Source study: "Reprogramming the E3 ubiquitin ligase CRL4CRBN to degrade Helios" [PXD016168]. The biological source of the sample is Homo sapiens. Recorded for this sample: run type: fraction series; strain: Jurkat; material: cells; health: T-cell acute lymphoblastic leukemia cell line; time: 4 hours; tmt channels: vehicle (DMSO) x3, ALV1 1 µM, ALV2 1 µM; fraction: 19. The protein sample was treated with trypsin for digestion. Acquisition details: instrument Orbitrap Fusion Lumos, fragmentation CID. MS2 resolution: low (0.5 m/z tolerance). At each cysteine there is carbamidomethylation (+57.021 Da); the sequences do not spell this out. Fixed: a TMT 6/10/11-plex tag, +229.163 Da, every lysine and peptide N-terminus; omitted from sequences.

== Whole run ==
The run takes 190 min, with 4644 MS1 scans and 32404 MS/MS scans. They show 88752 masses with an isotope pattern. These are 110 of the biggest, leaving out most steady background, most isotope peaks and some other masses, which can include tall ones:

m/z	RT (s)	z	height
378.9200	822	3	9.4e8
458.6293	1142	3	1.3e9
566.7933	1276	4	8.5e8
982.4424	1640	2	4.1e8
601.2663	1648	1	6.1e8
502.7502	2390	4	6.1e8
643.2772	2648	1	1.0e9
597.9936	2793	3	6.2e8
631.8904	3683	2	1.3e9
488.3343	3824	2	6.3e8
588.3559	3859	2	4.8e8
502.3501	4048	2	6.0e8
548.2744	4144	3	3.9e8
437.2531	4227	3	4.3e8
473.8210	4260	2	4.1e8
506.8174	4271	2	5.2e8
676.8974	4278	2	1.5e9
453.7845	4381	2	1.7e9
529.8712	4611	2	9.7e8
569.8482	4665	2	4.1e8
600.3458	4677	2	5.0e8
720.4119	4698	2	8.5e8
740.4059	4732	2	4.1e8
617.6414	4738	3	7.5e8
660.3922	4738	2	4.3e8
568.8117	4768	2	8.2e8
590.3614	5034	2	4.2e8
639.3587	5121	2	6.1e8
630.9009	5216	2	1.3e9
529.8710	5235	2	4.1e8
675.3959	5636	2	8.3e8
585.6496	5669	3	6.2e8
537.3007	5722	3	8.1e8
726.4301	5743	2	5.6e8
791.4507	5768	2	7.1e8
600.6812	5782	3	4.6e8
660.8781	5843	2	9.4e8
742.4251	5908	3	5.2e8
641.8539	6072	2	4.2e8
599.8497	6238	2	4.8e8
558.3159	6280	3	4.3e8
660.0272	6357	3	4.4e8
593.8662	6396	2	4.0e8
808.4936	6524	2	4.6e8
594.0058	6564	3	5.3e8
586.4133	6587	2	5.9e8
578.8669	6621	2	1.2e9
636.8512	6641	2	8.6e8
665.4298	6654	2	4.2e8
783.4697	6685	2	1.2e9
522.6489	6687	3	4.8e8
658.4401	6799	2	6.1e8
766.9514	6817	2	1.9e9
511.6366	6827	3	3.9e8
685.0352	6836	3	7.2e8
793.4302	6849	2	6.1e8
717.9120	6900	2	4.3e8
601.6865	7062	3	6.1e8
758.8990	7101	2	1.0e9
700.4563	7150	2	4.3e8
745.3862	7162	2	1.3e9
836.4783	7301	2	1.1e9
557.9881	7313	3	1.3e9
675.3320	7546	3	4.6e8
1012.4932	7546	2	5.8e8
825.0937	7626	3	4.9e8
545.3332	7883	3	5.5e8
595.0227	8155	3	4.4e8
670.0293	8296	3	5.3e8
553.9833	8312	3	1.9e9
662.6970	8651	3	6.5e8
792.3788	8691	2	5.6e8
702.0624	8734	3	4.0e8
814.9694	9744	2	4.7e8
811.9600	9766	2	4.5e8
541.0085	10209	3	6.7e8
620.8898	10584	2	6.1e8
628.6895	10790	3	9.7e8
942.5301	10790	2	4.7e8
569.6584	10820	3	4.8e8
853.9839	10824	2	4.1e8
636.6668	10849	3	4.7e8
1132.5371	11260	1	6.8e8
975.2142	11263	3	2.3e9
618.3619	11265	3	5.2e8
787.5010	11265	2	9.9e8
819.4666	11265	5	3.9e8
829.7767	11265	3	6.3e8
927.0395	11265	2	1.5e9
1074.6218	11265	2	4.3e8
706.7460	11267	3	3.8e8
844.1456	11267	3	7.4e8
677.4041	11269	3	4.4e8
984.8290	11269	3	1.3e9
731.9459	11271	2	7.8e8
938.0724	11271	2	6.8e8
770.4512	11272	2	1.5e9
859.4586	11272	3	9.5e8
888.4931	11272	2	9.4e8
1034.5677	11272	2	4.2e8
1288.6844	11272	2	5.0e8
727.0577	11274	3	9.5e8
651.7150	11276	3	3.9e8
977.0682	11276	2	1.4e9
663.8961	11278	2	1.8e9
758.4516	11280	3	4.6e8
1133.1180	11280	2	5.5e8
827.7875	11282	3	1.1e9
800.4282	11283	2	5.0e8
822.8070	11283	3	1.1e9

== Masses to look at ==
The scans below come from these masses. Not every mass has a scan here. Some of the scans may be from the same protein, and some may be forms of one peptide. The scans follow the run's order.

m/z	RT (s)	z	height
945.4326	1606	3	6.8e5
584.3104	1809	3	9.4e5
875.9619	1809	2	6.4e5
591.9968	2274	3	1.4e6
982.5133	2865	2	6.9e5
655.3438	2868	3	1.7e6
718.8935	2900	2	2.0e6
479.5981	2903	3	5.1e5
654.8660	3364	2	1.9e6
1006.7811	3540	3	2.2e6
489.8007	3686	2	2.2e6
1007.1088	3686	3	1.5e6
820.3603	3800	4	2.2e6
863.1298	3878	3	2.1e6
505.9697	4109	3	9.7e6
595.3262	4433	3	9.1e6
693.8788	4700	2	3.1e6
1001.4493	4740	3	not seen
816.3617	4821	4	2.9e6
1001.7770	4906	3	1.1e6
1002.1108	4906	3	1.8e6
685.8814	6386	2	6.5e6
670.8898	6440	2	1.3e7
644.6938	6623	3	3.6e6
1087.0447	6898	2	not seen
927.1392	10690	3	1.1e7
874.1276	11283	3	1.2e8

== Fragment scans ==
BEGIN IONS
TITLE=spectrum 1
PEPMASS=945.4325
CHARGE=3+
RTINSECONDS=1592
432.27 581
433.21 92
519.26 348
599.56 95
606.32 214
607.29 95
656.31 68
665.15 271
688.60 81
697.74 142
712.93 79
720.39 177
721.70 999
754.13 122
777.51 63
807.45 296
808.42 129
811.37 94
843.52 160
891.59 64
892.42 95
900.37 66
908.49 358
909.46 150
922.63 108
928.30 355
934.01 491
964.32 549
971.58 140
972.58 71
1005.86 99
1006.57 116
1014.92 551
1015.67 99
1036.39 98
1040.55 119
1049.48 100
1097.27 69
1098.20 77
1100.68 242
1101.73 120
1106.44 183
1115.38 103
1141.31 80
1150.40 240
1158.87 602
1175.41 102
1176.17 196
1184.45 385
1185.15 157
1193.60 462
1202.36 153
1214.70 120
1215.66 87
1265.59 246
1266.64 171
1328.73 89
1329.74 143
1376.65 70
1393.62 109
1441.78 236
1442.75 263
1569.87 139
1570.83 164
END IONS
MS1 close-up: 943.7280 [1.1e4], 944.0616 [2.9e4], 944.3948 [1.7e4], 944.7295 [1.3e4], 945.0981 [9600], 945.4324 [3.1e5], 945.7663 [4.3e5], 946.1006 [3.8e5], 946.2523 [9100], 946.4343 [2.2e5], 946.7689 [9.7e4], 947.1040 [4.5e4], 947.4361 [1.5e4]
Interpreted peaks:
432.27  y3
519.26  y4
606.32  y5
720.39  y6
807.45  y7
908.49  y8
1036.39  y9
1265.59  y11
1393.62  y12
697.74  y12++
754.13  y13++
599.56  b3
843.52  b5
971.58  b6
1100.68  b7
1214.70  b8
1328.73  b9
1441.78  b10
721.70  b10++
1569.87  b11
900.37  b13++
964.32  b14++
1014.92  b15++
1115.38  b17++
1158.87  b18++
1202.36  b19++
1376.65  y12-NH3
433.21  y3 iso1
607.29  y5 iso1
808.42  y7 iso1
909.46  y8 iso1
972.58  b6 iso1
1101.73  b7 iso1
1215.66  b8 iso1
1266.64  y11 iso1
1442.75  b10 iso1
1570.83  b11 iso1
Proposed peptide: QLQEDQENNLQDNQTSNSSPCR (0.99)
From: PHD finger protein 3 (PHF3, Q92576)

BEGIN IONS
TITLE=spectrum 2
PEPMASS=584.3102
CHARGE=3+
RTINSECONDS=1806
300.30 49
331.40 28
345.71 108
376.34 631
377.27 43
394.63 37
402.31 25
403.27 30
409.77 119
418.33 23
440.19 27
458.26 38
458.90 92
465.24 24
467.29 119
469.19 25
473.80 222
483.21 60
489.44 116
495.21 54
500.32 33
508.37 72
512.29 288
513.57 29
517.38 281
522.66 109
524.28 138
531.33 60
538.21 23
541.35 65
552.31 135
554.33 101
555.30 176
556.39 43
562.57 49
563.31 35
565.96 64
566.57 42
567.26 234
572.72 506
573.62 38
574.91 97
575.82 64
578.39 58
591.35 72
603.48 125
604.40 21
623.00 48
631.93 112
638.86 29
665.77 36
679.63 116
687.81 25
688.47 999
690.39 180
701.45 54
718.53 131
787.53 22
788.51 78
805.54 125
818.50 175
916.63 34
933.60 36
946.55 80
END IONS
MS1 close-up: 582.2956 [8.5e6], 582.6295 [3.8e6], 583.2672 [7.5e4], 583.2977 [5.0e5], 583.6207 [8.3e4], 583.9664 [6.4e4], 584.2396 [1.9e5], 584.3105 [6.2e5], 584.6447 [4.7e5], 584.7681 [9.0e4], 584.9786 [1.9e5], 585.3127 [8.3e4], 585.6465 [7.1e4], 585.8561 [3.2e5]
Interpreted peaks:
376.34  y1
489.44  y2
603.48  y3
718.53  y4
805.54  y5
933.60  y6
467.29  y6++
531.33  y7++
591.35  b3
690.39  b4
818.50  b5
409.77  b5++
946.55  b6
473.80  b6++
517.38  b7++
574.91  b8++
631.93  b9++
688.47  b10++
701.45  y4-NH3
787.53  y5-H2O
679.63  b10-H2O++
563.31  a3
377.27  y1 iso1
604.40  y3 iso1
Proposed peptide: NSCVQQSDNLK (0.99)
From: PHD finger protein 3 (PHF3, Q92576)

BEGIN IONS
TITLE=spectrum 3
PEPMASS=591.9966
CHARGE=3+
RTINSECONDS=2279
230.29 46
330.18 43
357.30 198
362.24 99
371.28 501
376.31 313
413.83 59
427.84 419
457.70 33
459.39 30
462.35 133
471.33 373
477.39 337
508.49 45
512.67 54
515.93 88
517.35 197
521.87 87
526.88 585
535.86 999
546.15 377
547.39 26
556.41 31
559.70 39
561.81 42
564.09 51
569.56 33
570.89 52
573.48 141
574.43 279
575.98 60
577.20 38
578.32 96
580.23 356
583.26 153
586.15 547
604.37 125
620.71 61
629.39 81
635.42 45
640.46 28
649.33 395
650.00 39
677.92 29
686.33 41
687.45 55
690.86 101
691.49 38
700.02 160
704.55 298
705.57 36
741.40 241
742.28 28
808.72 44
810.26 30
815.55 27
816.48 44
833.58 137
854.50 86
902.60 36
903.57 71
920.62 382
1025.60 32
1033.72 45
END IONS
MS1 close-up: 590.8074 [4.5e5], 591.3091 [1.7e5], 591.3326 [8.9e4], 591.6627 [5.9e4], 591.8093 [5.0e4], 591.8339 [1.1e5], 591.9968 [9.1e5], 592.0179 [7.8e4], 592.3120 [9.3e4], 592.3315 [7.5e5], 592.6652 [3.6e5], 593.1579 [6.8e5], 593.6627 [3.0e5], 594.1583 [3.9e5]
Interpreted peaks:
376.31  y1
477.39  y2
704.55  y4
833.58  y5
920.62  y6
1033.72  y7
629.39  y9++
604.37  b4
741.40  b5
371.28  b5++
854.50  b6
427.84  b6++
471.33  b7++
535.86  b8++
649.33  b10++
700.02  b11++
459.39  y2-H2O
573.48  y3-H2O
574.43  y3-NH3
687.45  y4-NH3
815.55  y5-H2O
816.48  y5-NH3
902.60  y6-H2O
903.57  y6-NH3
462.35  b7-H2O++
526.88  b8-H2O++
690.86  b11-H2O++
517.35  b3 or y7++
705.57  y4 iso1
742.28  b5 iso1
Proposed peptide: GTESHLSELNTK (0.99)
From: Golgin subfamily A member 4 (GOLGA4, Q13439)

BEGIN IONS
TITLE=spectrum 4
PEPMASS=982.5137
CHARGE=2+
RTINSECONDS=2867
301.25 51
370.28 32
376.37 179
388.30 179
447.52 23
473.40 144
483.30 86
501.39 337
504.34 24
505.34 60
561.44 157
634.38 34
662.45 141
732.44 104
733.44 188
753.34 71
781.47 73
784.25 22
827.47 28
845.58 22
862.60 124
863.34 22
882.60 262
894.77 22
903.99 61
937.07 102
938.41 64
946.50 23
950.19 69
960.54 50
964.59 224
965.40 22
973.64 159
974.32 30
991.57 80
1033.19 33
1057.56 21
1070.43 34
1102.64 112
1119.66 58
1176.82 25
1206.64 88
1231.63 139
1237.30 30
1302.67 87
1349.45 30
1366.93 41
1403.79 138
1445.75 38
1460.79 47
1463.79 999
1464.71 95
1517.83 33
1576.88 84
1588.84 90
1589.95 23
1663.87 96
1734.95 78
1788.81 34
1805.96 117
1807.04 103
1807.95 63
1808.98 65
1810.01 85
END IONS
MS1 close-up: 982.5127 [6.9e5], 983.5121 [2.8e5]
Interpreted peaks:
376.37  y1
447.52  y2
504.34  y3
561.44  y4
662.45  y5
733.44  y6
862.60  y7
991.57  y8
1119.66  y9
1206.64  y10
1463.79  y12
732.44  y12++
1576.88  y13
1663.87  y14
301.25  b1
388.30  b2
501.39  b3
1102.64  b8
1231.63  b9
1302.67  b10
1403.79  b11
1460.79  b12
1517.83  b13
1588.84  b14
1445.75  y12-H2O
370.28  b2-H2O
483.30  b3-H2O
827.47  b6-H2O
473.40  a3
1464.71  y12 iso1
1589.95  b14 iso1
Proposed peptide: ASLPCSQEEATGGAK (0.99)
From: Serine/threonine-protein kinase haspin (HASPIN, Q8TF76)

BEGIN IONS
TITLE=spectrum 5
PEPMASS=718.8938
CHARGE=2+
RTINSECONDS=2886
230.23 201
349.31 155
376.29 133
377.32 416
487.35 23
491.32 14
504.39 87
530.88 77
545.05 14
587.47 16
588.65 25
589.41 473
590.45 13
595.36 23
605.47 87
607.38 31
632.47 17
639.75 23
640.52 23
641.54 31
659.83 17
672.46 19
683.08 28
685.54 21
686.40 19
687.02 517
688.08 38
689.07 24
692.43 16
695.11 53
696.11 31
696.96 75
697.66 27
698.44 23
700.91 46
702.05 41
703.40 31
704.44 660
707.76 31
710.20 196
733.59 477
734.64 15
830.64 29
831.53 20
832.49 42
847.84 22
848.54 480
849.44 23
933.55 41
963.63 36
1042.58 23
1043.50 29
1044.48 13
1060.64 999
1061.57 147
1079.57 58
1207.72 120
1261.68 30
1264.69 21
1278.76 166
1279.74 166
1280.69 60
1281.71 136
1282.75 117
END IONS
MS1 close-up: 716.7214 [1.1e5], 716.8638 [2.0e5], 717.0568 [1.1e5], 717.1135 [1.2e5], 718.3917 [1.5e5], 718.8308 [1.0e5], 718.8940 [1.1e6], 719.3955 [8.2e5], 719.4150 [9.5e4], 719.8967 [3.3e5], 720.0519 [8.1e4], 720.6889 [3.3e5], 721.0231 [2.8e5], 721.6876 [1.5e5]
Interpreted peaks:
376.29  y1
504.39  y2
605.47  y3
733.59  y4
848.54  y5
963.63  y6
1060.64  y7
530.88  y7++
377.32  b1
589.41  b3
704.44  b4
832.49  b5
933.55  b6
487.35  y2-NH3
587.47  y3-H2O
830.64  y5-H2O
1042.58  y7-H2O
349.31  a1
710.20  precursor-H2O++
590.45  b3 iso1
734.64  y4 iso1
849.44  y5 iso1
Proposed peptide: FPDDQTQK (0.99)
From: Golgin subfamily A member 4 (GOLGA4, Q13439)

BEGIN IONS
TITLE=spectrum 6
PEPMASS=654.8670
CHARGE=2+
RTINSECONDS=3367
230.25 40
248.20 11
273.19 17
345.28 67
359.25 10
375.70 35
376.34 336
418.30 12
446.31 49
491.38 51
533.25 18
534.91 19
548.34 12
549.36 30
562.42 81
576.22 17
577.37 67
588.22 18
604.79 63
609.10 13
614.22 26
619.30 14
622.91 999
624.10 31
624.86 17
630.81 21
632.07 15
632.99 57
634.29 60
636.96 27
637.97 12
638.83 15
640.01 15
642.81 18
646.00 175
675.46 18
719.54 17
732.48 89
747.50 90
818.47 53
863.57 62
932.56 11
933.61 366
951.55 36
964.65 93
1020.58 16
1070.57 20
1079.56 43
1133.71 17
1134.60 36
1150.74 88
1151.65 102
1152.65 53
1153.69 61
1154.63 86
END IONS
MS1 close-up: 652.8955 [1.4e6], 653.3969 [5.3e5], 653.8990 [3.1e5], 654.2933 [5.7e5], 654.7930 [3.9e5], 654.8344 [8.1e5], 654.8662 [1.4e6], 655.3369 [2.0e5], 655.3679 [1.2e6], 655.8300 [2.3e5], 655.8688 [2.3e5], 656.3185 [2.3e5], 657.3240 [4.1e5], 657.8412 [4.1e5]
Interpreted peaks:
376.34  y1
491.38  y2
562.42  y3
732.48  y5
863.57  y6
964.65  y7
345.28  b1
446.31  b2
577.37  b3
634.29  b4
747.50  b5
818.47  b6
933.61  b7
549.36  a3
646.00  precursor-H2O++
Proposed peptide: DTMGIADK (0.99)
From: PHD finger protein 3 (PHF3, Q92576)

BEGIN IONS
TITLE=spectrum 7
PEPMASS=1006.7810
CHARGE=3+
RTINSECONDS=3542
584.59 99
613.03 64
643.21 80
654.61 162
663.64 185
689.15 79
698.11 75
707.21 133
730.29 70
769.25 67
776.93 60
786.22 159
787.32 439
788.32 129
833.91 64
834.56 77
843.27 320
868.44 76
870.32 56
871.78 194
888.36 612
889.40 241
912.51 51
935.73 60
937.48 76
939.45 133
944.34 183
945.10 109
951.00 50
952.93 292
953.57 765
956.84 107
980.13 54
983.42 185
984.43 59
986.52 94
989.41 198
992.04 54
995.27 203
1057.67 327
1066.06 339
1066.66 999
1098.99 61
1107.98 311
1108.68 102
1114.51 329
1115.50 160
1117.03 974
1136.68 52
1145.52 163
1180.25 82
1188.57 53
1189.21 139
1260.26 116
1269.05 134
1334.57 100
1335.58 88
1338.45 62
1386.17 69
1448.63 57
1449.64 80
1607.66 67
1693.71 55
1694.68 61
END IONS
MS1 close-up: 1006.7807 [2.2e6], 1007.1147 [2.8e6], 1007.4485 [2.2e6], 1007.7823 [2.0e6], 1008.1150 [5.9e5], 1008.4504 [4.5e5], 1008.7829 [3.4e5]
Interpreted peaks:
643.21  y5
730.29  y6
787.32  y7
888.36  y8
1114.51  y10
1334.57  y12
1448.63  y13
1693.71  y16
1338.45  y26++
584.59  b9++
613.03  b10++
663.64  b11++
707.21  b12++
786.22  b14++
843.27  b15++
871.78  b16++
952.93  b17++
1066.06  b19++
1117.03  b20++
1145.52  b21++
1188.57  b22++
1269.05  b23++
769.25  y7-H2O
870.32  y8-H2O
983.42  y9-H2O
776.93  b14-H2O++
788.32  y7 iso1
889.40  y8 iso1
984.43  y9-H2O iso1
1115.50  y10 iso1
1335.58  y12 iso1
1694.68  y16 iso1
Proposed peptide: NPHTATTTNGTSGTNGYLLTGSCSM[Oxidation]DD (0.99)
From: Ceramide synthase 6 (CERS6, Q6ZMG9)

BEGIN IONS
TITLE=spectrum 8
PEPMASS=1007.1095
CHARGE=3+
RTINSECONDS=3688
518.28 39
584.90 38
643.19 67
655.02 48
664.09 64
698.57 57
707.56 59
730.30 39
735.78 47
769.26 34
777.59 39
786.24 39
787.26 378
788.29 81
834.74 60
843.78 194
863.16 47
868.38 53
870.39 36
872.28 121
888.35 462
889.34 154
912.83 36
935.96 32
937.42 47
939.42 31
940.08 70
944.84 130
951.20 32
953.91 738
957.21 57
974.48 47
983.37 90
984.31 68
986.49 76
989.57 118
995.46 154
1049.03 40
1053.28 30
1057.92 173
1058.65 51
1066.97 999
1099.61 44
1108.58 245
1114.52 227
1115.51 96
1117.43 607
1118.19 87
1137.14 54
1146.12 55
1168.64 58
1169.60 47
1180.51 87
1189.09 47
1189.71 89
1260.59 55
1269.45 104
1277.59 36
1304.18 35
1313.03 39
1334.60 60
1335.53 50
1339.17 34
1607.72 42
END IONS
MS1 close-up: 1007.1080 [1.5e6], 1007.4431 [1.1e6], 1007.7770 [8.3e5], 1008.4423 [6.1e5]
Against scan 7, the neutral mass is about 0.99 Da heavier. The peaks in common include that scan's b20++, b23++, y5, y6, y7, y8, y10 and y12.
Interpreted peaks:
643.19  y5
730.30  y6
787.26  y7
888.35  y8
1114.52  y10
1277.59  y11
1334.60  y12
1168.64  b9
584.90  b9++
707.56  b12++
843.78  b15++
872.28  b16++
953.91  b17++
1066.97  b19++
1117.43  b20++
1189.09  b22++
1269.45  b23++
769.26  y7-H2O
870.39  y8-H2O
983.37  y9-H2O
944.84  b17-H2O++ or b17-NH3++
1057.92  b19-H2O++ or b19-NH3++
1180.51  b22-H2O++ or b22-NH3++
788.29  y7 iso1
889.34  y8 iso1
984.31  y9-H2O iso1
1115.51  y10 iso1
1169.60  b9 iso1
1335.53  y12 iso1
Proposed peptide: NPHTATTTN[Deamidated]GTSGTNGYLLTGSCSM[Oxidation]DD (0.90)
From: Ceramide synthase 6 (CERS6, Q6ZMG9)

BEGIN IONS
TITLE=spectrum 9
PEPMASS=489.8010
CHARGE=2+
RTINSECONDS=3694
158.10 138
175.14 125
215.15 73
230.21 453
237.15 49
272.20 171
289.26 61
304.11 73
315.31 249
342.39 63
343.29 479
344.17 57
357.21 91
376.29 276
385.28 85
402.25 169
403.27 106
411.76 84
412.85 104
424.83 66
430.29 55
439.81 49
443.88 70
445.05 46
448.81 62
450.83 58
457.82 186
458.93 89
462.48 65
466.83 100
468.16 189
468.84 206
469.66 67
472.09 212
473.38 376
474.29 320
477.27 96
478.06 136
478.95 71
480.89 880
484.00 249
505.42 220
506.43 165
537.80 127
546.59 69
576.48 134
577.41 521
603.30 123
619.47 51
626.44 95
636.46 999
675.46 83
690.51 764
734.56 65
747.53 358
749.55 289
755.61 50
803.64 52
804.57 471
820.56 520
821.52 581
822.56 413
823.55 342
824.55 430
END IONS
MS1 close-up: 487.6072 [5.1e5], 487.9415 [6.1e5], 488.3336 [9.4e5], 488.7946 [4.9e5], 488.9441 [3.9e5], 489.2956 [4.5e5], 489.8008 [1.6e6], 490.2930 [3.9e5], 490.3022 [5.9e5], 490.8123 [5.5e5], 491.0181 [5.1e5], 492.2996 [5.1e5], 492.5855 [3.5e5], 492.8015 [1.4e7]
Interpreted peaks:
175.14  y1
289.26  y3
402.25  y4
473.38  y5
237.15  y5++
636.46  y6
343.29  b1
577.41  b3
690.51  b4
747.53  b5
804.57  b6
215.15  y2-NH3
272.20  y3-NH3
385.28  y4-NH3
619.47  y6-NH3
315.31  a1
480.89  precursor-H2O++
Proposed peptide: LYAIGGR (0.35); alternatively IYALGGR (0.30); alternatively LYALGGR (0.30)
From: Kelch-like protein 4 (KLHL4, Q9C0H6) (or a close relative)

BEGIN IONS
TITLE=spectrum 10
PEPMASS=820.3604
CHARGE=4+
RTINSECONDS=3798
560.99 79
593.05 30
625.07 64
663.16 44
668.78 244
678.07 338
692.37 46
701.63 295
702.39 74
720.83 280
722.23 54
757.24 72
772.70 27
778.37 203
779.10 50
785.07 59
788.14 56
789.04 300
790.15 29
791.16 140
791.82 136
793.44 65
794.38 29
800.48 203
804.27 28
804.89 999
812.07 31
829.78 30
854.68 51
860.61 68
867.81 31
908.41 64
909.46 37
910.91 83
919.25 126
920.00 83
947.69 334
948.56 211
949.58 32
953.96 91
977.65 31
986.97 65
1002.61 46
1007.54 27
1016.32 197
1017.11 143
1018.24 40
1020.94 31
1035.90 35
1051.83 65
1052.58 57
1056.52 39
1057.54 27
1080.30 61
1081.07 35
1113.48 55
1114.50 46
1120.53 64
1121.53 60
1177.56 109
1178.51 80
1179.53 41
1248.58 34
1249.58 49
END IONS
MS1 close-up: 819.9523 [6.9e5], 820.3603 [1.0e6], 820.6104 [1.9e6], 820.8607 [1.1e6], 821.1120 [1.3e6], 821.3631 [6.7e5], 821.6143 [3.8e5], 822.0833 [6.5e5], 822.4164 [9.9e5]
Interpreted peaks:
793.44  y6
1177.56  y10
1248.58  y11
701.63  b5
919.25  b14++
1016.32  b16++
678.07  b16+++
1051.83  b17++
1080.30  b18++
947.69  b7 or b15++
794.38  y6 iso1
1178.51  y10 iso1
Proposed peptide: EGGIDMDAFQEREEGHAGPDDNEEVM[Oxidation]R (0.99)
From: General transcription factor IIE subunit 1 (GTF2E1, P29083)

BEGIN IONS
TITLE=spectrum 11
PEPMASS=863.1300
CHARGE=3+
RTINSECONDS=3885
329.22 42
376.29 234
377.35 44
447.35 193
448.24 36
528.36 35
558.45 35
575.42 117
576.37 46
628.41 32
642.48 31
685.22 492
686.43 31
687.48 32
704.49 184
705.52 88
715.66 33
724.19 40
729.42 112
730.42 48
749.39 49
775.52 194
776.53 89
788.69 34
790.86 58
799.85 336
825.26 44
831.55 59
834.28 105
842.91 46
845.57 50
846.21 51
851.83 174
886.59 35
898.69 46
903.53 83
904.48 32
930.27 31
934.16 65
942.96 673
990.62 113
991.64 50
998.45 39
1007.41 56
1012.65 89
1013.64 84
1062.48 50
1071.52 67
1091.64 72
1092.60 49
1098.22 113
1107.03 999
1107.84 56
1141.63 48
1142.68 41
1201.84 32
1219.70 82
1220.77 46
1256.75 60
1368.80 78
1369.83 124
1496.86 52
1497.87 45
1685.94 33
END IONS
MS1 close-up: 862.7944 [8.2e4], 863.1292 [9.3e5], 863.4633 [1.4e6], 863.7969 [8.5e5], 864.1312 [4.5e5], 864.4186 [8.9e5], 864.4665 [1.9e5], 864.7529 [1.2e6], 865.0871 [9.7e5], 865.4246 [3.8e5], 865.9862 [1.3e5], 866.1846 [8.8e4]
Interpreted peaks:
376.29  y1
447.35  y2
575.42  y3
704.49  y4
775.52  y5
903.53  y6
990.62  y7
1091.64  y8
1219.70  y9
724.19  y11++
788.69  y12++
930.27  y15++
329.22  b1
528.36  b3
642.48  b4
729.42  b5
1012.65  b8
1141.63  b9
628.41  b10++
1368.80  b11
685.22  b11++
1496.86  b12
799.85  b13++
842.91  b14++
942.96  b16++
1107.03  b19++
558.45  y3-NH3
687.48  y4-NH3
886.59  y6-NH3
834.28  b14-H2O++
377.35  y1 iso1
448.24  y2 iso1
576.37  y3 iso1
705.52  y4 iso1
730.42  b5 iso1
776.53  y5 iso1
904.48  y6 iso1
991.64  y7 iso1
1092.60  y8 iso1
1142.68  b9 iso1
1220.77  y9 iso1
1497.87  b12 iso1
Proposed peptide: VAQNSPSVENIQTSQAEQAK (0.99)
From: PHD finger protein 3 (PHF3, Q92576)

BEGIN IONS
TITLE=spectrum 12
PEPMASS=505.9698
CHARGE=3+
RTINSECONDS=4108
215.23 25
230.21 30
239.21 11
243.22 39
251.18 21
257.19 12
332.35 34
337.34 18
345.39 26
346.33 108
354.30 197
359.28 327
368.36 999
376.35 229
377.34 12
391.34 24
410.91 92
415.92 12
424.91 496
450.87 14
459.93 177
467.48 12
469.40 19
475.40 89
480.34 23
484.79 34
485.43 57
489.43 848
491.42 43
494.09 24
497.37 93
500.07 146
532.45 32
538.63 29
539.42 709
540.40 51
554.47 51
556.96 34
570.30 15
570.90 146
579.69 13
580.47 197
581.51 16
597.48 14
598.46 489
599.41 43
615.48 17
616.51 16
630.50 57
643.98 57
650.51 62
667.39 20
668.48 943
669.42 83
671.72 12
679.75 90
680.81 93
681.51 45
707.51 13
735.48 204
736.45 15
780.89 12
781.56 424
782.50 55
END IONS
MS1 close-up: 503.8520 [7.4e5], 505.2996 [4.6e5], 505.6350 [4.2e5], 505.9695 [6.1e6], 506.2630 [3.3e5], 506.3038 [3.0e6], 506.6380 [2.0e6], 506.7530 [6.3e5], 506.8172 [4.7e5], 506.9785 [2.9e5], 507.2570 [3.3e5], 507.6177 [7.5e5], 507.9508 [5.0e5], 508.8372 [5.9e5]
Interpreted peaks:
376.35  y1
539.42  y2
668.48  y3
781.56  y4
391.34  y4++
459.93  y5++
410.91  y8+++
497.37  b3
598.46  b4
735.48  b5
368.36  b5++
424.91  b6++
489.43  b7++
570.90  b8++
650.51  y3-H2O
580.47  b4-H2O
359.28  b5-H2O++ or y1-NH3
500.07  precursor-H2O+++
377.34  y1 iso1
540.40  y2 iso1
581.51  b4-H2O iso1
599.41  b4 iso1
669.42  y3 iso1
736.45  b5 iso1
782.50  y4 iso1
Proposed peptide: GPITHLEYK (0.99)
From: AP-5 complex subunit mu-1 (AP5M1, Q9H0R1)

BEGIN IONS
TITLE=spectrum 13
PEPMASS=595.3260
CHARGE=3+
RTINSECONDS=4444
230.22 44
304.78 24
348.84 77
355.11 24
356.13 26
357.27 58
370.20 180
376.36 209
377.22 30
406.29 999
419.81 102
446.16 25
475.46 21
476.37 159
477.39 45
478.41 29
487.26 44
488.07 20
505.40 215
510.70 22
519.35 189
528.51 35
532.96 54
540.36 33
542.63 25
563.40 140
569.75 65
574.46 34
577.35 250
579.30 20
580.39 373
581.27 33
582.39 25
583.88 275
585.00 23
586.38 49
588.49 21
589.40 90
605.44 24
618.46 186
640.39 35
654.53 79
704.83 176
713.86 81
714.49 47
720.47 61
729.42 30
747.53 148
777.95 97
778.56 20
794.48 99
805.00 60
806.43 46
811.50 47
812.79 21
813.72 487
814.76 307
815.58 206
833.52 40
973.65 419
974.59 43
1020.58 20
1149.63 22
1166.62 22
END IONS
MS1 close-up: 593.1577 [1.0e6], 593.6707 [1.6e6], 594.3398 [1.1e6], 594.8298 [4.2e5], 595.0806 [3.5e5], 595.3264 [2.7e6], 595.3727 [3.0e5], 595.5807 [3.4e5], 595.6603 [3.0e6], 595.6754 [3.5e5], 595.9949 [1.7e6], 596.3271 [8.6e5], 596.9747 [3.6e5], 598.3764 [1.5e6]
Interpreted peaks:
376.36  y1
505.40  y2
618.46  y3
747.53  y4
973.65  y6
540.36  b2
348.84  b3++
811.50  b4
406.29  b4++
519.35  b6++
1166.62  b7
583.88  b7++
640.39  b8++
794.48  b4-NH3
1020.58  b6-NH3
1149.63  b7-NH3
704.83  b9++ or y9++
589.40  precursor-H2O+++
974.59  y6 iso1
Proposed peptide: FYRDPEEIEK (0.99)
From: Small ribosomal subunit protein uS2B (RPSA2, A0A8I5KQE6) (or a close relative)

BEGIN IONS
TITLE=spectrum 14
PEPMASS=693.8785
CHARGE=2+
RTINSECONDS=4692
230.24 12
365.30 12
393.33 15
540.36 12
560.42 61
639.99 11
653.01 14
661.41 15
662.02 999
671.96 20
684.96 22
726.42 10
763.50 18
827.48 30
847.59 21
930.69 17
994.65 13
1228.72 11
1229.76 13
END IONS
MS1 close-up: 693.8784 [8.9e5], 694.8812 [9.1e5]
Interpreted peaks:
560.42  y3
847.59  y5
393.33  b1
540.36  b2
726.42  b3
827.48  b4
365.30  a1
684.96  precursor-H2O++
Proposed peptide: YM[Oxidation]WTPSK (0.90)
From: PHD finger protein 3 (PHF3, Q92576)

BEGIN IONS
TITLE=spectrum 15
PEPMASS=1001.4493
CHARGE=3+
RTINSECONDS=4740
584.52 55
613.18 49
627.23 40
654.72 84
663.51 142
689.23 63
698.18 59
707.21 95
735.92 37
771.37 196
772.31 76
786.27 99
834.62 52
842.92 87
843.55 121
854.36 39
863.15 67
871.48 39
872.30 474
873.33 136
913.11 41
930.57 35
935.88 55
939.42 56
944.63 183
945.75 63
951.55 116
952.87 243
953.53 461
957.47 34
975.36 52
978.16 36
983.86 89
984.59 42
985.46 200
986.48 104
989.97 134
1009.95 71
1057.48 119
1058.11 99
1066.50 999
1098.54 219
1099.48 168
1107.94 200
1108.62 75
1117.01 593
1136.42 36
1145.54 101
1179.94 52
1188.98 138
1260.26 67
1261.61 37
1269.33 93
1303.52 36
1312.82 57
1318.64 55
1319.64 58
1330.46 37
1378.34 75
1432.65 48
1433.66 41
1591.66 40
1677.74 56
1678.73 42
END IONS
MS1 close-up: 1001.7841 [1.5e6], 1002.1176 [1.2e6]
Relative to scan 7, the neutral mass is about 16.00 Da lighter. Shared peaks include that scan's b12++, b14++, b15++, b16++, b19++, b20++, b21++ and b22++. Shifted by that mass: scan 7's y5 to 627.23, y7 to 771.37, y8 to 872.30, y10 to 1098.54, y12 to 1318.64.
Interpreted peaks:
627.23  y5
771.37  y7
872.30  y8
985.46  y9
1098.54  y10
1261.61  y11
1318.64  y12
1432.65  y13
1677.74  y16
1330.46  y26++
584.52  b9++
663.51  b11++
707.21  b12++
786.27  b14++
842.92  b15++
871.48  b16++
1066.50  b19++
1117.01  b20++
1145.54  b21++
1188.98  b22++
854.36  y8-H2O
952.87  b17++ or b7
1057.48  b19-H2O++ or b19-NH3++
772.31  y7 iso1
873.33  y8 iso1
986.48  y9 iso1
1099.48  y10 iso1
1319.64  y12 iso1
1433.66  y13 iso1
1678.73  y16 iso1
Proposed peptide: NPHTATTTNGTSGTNGYLLTGSCSMDD (0.99)
From: Ceramide synthase 6 (CERS6, Q6ZMG9)

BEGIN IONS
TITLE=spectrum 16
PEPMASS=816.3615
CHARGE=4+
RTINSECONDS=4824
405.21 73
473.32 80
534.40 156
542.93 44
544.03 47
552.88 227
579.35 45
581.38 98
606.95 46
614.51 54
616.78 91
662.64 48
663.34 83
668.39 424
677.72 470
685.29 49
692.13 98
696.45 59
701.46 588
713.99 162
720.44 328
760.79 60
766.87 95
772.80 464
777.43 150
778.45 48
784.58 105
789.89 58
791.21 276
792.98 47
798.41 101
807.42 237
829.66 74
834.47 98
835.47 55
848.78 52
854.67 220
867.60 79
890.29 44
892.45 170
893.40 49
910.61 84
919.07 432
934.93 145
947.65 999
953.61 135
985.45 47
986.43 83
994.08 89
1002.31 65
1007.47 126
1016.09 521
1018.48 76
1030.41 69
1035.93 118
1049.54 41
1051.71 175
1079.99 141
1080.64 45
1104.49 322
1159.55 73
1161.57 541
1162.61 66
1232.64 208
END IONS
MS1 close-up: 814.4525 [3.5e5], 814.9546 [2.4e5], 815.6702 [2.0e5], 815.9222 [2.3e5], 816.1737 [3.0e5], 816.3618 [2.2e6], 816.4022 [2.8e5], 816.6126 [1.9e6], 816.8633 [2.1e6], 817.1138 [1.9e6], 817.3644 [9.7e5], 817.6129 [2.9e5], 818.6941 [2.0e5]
Compared with scan 10, this peptide measures about 16.00 Da lighter. Recurring here: scan 10's b5, b14++, b16++, b16+++, b17++ and b18++. Shifted by that mass: that scan's y6 to 777.43, y10 to 1161.57, y11 to 1232.64.
Interpreted peaks:
405.21  y3
534.40  y4
663.34  y5
777.43  y6
892.45  y7
1007.47  y8
1104.49  y9
552.88  y9++
1161.57  y10
581.38  y10++
1232.64  y11
616.78  y11++
713.99  y13++
985.45  y17++
1049.54  y18++
772.80  y20+++
473.32  b3
701.46  b5
1018.48  b8
854.67  b13++
919.07  b14++
947.65  b15++
1016.09  b16++
677.72  b16+++
1051.71  b17++
1079.99  b18++
720.44  b18+++
791.21  b20+++
953.61  b24+++
893.40  y7 iso1
1162.61  y10 iso1
Proposed peptide: EGGIDMDAFQEREEGHAGPDDNEEVMR (0.99)
From: General transcription factor IIE subunit 1 (GTF2E1, P29083)

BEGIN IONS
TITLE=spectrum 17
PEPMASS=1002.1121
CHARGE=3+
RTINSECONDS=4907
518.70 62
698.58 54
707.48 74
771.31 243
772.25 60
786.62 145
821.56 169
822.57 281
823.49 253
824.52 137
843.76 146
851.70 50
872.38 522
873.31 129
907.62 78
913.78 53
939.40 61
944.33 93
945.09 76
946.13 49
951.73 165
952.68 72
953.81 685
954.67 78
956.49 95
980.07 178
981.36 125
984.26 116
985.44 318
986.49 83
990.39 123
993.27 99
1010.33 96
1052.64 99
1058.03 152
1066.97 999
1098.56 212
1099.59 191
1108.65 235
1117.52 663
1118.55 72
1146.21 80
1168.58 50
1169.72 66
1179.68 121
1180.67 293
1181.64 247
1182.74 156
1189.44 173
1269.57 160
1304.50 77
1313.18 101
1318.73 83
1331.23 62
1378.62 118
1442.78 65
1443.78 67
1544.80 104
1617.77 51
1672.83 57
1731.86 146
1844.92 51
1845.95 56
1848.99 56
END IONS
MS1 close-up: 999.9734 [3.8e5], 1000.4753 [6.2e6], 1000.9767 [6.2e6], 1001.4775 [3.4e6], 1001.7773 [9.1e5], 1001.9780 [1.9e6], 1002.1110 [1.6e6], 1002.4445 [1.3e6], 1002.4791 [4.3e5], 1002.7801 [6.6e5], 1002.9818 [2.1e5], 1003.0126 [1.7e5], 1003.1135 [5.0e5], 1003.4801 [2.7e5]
Interpreted peaks:
771.31  y7
872.38  y8
985.44  y9
1098.56  y10
1318.73  y12
851.70  b6
1168.58  b9
707.48  b12++
786.62  b14++
843.76  b15++
953.81  b17++
1010.33  b18++
1066.97  b19++
1117.52  b20++
1189.44  b22++
1269.57  b23++
1378.62  b25++
772.25  y7 iso1
873.31  y8 iso1
986.49  y9 iso1
Proposed peptide: NPHTATTTN[Deamidated]GTSGTNGYLLTGSCSMDD via the M+1 peak (0.50); alternatively another sequence or form (0.50)
From: Ceramide synthase 6 (CERS6, Q6ZMG9), if the peptide is right

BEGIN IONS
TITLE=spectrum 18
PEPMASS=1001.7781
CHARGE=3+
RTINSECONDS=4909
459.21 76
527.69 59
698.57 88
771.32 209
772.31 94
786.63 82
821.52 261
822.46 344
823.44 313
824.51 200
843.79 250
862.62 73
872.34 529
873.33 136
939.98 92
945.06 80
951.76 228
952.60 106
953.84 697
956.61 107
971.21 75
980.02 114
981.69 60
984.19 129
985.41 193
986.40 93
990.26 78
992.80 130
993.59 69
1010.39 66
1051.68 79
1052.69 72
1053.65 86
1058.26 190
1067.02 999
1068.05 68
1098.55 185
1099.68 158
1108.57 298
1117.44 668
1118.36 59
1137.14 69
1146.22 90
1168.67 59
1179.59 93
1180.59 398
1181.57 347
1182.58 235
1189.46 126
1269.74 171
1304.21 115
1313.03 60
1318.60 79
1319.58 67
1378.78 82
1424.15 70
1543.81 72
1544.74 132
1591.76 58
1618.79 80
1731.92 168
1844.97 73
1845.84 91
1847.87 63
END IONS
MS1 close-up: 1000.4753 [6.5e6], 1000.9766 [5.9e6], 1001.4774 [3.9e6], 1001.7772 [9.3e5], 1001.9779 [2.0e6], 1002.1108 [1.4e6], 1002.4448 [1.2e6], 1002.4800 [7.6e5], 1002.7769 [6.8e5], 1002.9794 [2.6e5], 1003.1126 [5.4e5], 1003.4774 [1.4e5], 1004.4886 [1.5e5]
Against scan 15, this peptide measures about 0.99 Da heavier. Shared peaks include scan 15's b14++, b20++, b22++, y7, y8, y9, y10 and y12.
Interpreted peaks:
771.32  y7
872.34  y8
985.41  y9
1098.55  y10
1318.60  y12
1053.65  b8
527.69  b8++
1168.67  b9
786.63  b14++
843.79  b15++
953.84  b17++
1010.39  b18++
1067.02  b19++
1117.44  b20++
1189.46  b22++
1313.03  b24++
772.31  y7 iso1
873.33  y8 iso1
986.40  y9 iso1
1099.68  y10 iso1
1319.58  y12 iso1
Proposed peptide: NPHTATTTN[Deamidated]GTSGTNGYLLTGSCSMDD (0.65); alternatively NPHTATTTNGTSGTN[Deamidated]GYLLTGSCSMDD (0.20); alternatively another sequence or form (0.15)
From: Ceramide synthase 6 (CERS6, Q6ZMG9)

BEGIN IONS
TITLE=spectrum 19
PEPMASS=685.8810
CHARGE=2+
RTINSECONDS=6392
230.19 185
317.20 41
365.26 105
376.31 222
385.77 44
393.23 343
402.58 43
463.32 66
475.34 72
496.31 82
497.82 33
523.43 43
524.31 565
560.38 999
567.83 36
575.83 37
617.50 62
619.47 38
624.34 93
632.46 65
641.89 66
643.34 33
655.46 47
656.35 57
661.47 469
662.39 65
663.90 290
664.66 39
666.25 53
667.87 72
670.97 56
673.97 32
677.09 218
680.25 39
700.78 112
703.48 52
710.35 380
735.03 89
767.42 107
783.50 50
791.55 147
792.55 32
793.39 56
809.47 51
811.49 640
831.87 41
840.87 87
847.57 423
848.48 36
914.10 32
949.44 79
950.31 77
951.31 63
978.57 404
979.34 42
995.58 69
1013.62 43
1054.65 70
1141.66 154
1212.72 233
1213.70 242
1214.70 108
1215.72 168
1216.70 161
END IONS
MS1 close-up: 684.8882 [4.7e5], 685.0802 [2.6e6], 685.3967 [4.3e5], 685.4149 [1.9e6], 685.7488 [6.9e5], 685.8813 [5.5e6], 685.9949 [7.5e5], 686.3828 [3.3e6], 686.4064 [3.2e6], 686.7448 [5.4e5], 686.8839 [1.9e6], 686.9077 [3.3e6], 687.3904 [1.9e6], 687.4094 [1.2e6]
Relative to scan 14, the neutral mass is about 16.00 Da lighter. Shared peaks include that scan's b1, y3 and y5. Moved by the same mass: that scan's b2 to 524.31, b3 to 710.35, b4 to 811.49.
Interpreted peaks:
376.31  y1
463.32  y2
560.38  y3
661.47  y4
847.57  y5
978.57  y6
393.23  b1
524.31  b2
710.35  b3
811.49  b4
995.58  b6
643.34  y4-H2O
793.39  b4-H2O
365.26  a1
496.31  a2
783.50  a4
677.09  precursor-H2O++
662.39  y4 iso1
848.48  y5 iso1
Proposed peptide: YMWTPSK (0.99)
From: PHD finger protein 3 (PHF3, Q92576)

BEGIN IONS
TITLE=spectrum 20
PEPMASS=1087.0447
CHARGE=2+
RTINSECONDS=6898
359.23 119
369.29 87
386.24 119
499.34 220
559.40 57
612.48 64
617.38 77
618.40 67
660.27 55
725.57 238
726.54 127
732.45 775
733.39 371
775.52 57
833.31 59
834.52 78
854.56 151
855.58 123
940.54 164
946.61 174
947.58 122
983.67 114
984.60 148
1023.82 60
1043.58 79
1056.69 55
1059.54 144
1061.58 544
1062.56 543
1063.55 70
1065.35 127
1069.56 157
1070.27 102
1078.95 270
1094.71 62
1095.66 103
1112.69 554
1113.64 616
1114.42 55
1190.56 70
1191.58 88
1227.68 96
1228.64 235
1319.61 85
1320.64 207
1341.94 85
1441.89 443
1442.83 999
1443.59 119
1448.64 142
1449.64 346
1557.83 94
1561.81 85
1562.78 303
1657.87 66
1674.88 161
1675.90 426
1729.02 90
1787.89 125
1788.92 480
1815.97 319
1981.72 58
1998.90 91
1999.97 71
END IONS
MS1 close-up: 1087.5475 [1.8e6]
Interpreted peaks:
386.24  y3
499.34  y4
612.48  y5
725.57  y6
854.56  y7
983.67  y8
1112.69  y9
1227.68  y10
1441.89  y12
359.23  b1
617.38  b4
732.45  b5
833.31  b6
946.61  b7
1061.58  b8
1190.56  b9
1319.61  b10
1448.64  b11
1561.81  b12
1674.88  b13
1787.89  b14
369.29  y3-NH3
1094.71  y9-H2O
1095.66  y9-NH3
1043.58  b8-H2O
1657.87  b13-NH3
1078.95  precursor-NH3++
726.54  y6 iso1
733.39  b5 iso1
947.58  b7 iso1
Proposed peptide: ESGNDTIDEEELILPNR (0.99)
From: PHD finger protein 3 (PHF3, Q92576)

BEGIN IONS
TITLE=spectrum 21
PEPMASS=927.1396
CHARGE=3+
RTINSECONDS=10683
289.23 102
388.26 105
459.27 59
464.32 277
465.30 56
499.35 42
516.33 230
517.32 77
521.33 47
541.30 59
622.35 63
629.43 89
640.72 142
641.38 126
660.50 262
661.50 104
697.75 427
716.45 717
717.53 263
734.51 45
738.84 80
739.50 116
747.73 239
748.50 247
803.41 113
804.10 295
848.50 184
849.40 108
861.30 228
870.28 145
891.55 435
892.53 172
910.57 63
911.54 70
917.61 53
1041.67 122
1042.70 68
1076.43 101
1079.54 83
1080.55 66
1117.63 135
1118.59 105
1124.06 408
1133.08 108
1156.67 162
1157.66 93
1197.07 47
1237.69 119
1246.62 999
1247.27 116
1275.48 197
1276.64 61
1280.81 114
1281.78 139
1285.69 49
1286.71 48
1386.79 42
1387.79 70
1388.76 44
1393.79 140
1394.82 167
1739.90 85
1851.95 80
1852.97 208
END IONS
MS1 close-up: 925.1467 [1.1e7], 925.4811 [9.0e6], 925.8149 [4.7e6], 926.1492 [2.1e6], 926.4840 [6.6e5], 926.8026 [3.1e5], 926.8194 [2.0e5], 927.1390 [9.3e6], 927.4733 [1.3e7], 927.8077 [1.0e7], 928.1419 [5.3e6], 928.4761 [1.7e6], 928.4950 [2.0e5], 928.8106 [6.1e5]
Interpreted peaks:
289.23  y3
388.26  y4
516.33  y5
629.43  y6
716.45  y7
1041.67  y10
521.33  y10++
1156.67  y11
1285.69  y12
1386.79  y13
464.32  b2
660.50  b4
891.55  b7
1117.63  b9
1280.81  b10
1393.79  b11
697.75  b11++
870.28  b14++
1851.95  b15
1076.43  b18++
1246.62  b21++
499.35  y5-NH3
910.57  y9-H2O
911.54  y9-NH3
738.84  b12-H2O++
803.41  b13-H2O++
917.61  b15-H2O++
465.30  b2 iso1
517.32  y5 iso1
661.50  b4 iso1
717.53  y7 iso1
892.53  b7 iso1
1042.70  y10 iso1
1118.59  b9 iso1
1157.66  y11 iso1
1286.71  y12 iso1
Proposed peptide: AYPVSGSPEYLTEDLPDSIQVGGR (0.99)
From: PHD finger protein 3 (PHF3, Q92576)

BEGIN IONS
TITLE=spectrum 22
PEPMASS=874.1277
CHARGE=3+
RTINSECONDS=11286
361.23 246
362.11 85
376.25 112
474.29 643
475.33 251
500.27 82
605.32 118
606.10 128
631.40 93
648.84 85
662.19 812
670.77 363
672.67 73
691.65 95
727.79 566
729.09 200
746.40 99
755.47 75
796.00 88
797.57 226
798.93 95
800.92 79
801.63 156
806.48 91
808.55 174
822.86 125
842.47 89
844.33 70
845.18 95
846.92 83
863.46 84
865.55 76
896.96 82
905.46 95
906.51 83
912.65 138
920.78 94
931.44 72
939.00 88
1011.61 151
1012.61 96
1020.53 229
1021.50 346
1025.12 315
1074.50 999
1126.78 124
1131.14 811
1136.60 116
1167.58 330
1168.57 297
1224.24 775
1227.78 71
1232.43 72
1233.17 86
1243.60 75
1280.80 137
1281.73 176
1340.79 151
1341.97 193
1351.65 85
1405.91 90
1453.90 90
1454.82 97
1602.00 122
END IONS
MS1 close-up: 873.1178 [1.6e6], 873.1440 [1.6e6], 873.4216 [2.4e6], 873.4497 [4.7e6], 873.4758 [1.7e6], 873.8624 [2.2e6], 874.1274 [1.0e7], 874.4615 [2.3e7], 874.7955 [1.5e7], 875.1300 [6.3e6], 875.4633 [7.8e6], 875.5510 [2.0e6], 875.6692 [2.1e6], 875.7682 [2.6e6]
Interpreted peaks:
361.23  y2
474.29  y3
905.46  y7
1020.53  y8
1167.58  y9
1280.80  y10
500.27  b3
797.57  b6
1011.61  b8
1126.78  b9
1227.78  b10
1340.79  b11
670.77  b11++
1453.90  b12
727.79  b12++
800.92  b13++
1074.50  b18++
662.19  b11-H2O++
912.65  y15++ or b7
362.11  y2 iso1
475.33  y3 iso1
1012.61  b8 iso1
1168.57  y9 iso1
1454.82  b12 iso1
Proposed peptide: AQALLADVDTLLFDCDGVLWR (0.99)
From: Glycerol-3-phosphate phosphatase (PGP, A6NDG6)

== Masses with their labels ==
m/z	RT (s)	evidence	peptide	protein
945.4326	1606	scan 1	QLQEDQENNLQDNQTSNSSPCR	PHF3
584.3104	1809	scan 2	NSCVQQSDNLK	PHF3
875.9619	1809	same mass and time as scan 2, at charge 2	NSCVQQSDNLK	PHF3
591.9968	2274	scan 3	GTESHLSELNTK	GOLGA4
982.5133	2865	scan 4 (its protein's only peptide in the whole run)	ASLPCSQEEATGGAK	HASPIN (rests on one peptide)
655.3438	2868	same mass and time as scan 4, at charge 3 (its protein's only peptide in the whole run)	ASLPCSQEEATGGAK	HASPIN (rests on one peptide)
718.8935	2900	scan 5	FPDDQTQK	GOLGA4
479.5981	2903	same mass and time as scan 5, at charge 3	FPDDQTQK	GOLGA4
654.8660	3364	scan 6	DTMGIADK	PHF3
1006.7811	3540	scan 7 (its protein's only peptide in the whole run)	NPHTATTTNGTSGTNGYLLTGSCSM[Oxidation]DD	CERS6 (rests on one peptide)
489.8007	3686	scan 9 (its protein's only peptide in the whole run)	LYAIGGR (I or L uncertain)	KLHL4 (or a close relative) (rests on one peptide)
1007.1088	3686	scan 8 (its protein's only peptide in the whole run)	NPHTATTTN[Deamidated]GTSGTNGYLLTGSCSM[Oxidation]DD	CERS6 (rests on one peptide)
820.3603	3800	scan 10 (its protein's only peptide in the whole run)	EGGIDMDAFQEREEGHAGPDDNEEVM[Oxidation]R	GTF2E1 (rests on one peptide)
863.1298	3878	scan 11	VAQNSPSVENIQTSQAEQAK	PHF3
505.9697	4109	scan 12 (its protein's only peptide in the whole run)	GPITHLEYK	AP5M1 (rests on one peptide)
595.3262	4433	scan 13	FYRDPEEIEK	RPSA2 (or a close relative)
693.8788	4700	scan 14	YM[Oxidation]WTPSK	PHF3
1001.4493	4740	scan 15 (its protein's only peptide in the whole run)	NPHTATTTNGTSGTNGYLLTGSCSMDD	CERS6 (rests on one peptide)
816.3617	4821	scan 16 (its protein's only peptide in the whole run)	EGGIDMDAFQEREEGHAGPDDNEEVMR	GTF2E1 (rests on one peptide)
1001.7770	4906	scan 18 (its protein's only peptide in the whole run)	NPHTATTTN[Deamidated]GTSGTNGYLLTGSCSMDD (site uncertain)	CERS6 (rests on one peptide)
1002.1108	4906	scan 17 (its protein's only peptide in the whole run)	NPHTATTTN[Deamidated]GTSGTNGYLLTGSCSMDD via the M+1 peak (only a guess)	CERS6, if the peptide is right (rests on one peptide)
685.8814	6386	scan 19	YMWTPSK	PHF3
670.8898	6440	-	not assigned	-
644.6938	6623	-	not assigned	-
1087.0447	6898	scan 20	ESGNDTIDEEELILPNR	PHF3
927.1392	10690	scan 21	AYPVSGSPEYLTEDLPDSIQVGGR	PHF3
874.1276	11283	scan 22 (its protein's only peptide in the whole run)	AQALLADVDTLLFDCDGVLWR	PGP (rests on one peptide)

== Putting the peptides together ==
- Scans 1, 2, 6, 11, 14, 19, 20 and 21: 7 peptides of PHD finger protein 3 (PHF3, Q92576). These scans cover residues 96-112, 379-386, 712-718, 1225-1248, 1596-1617 and 1707-1737 of its 2039 residues.
- Scans 3 and 5: 2 peptides of Golgin subfamily A member 4 (GOLGA4, Q13439). These scans cover residues 1669-1680 and 2204-2211 of its 2230 residues.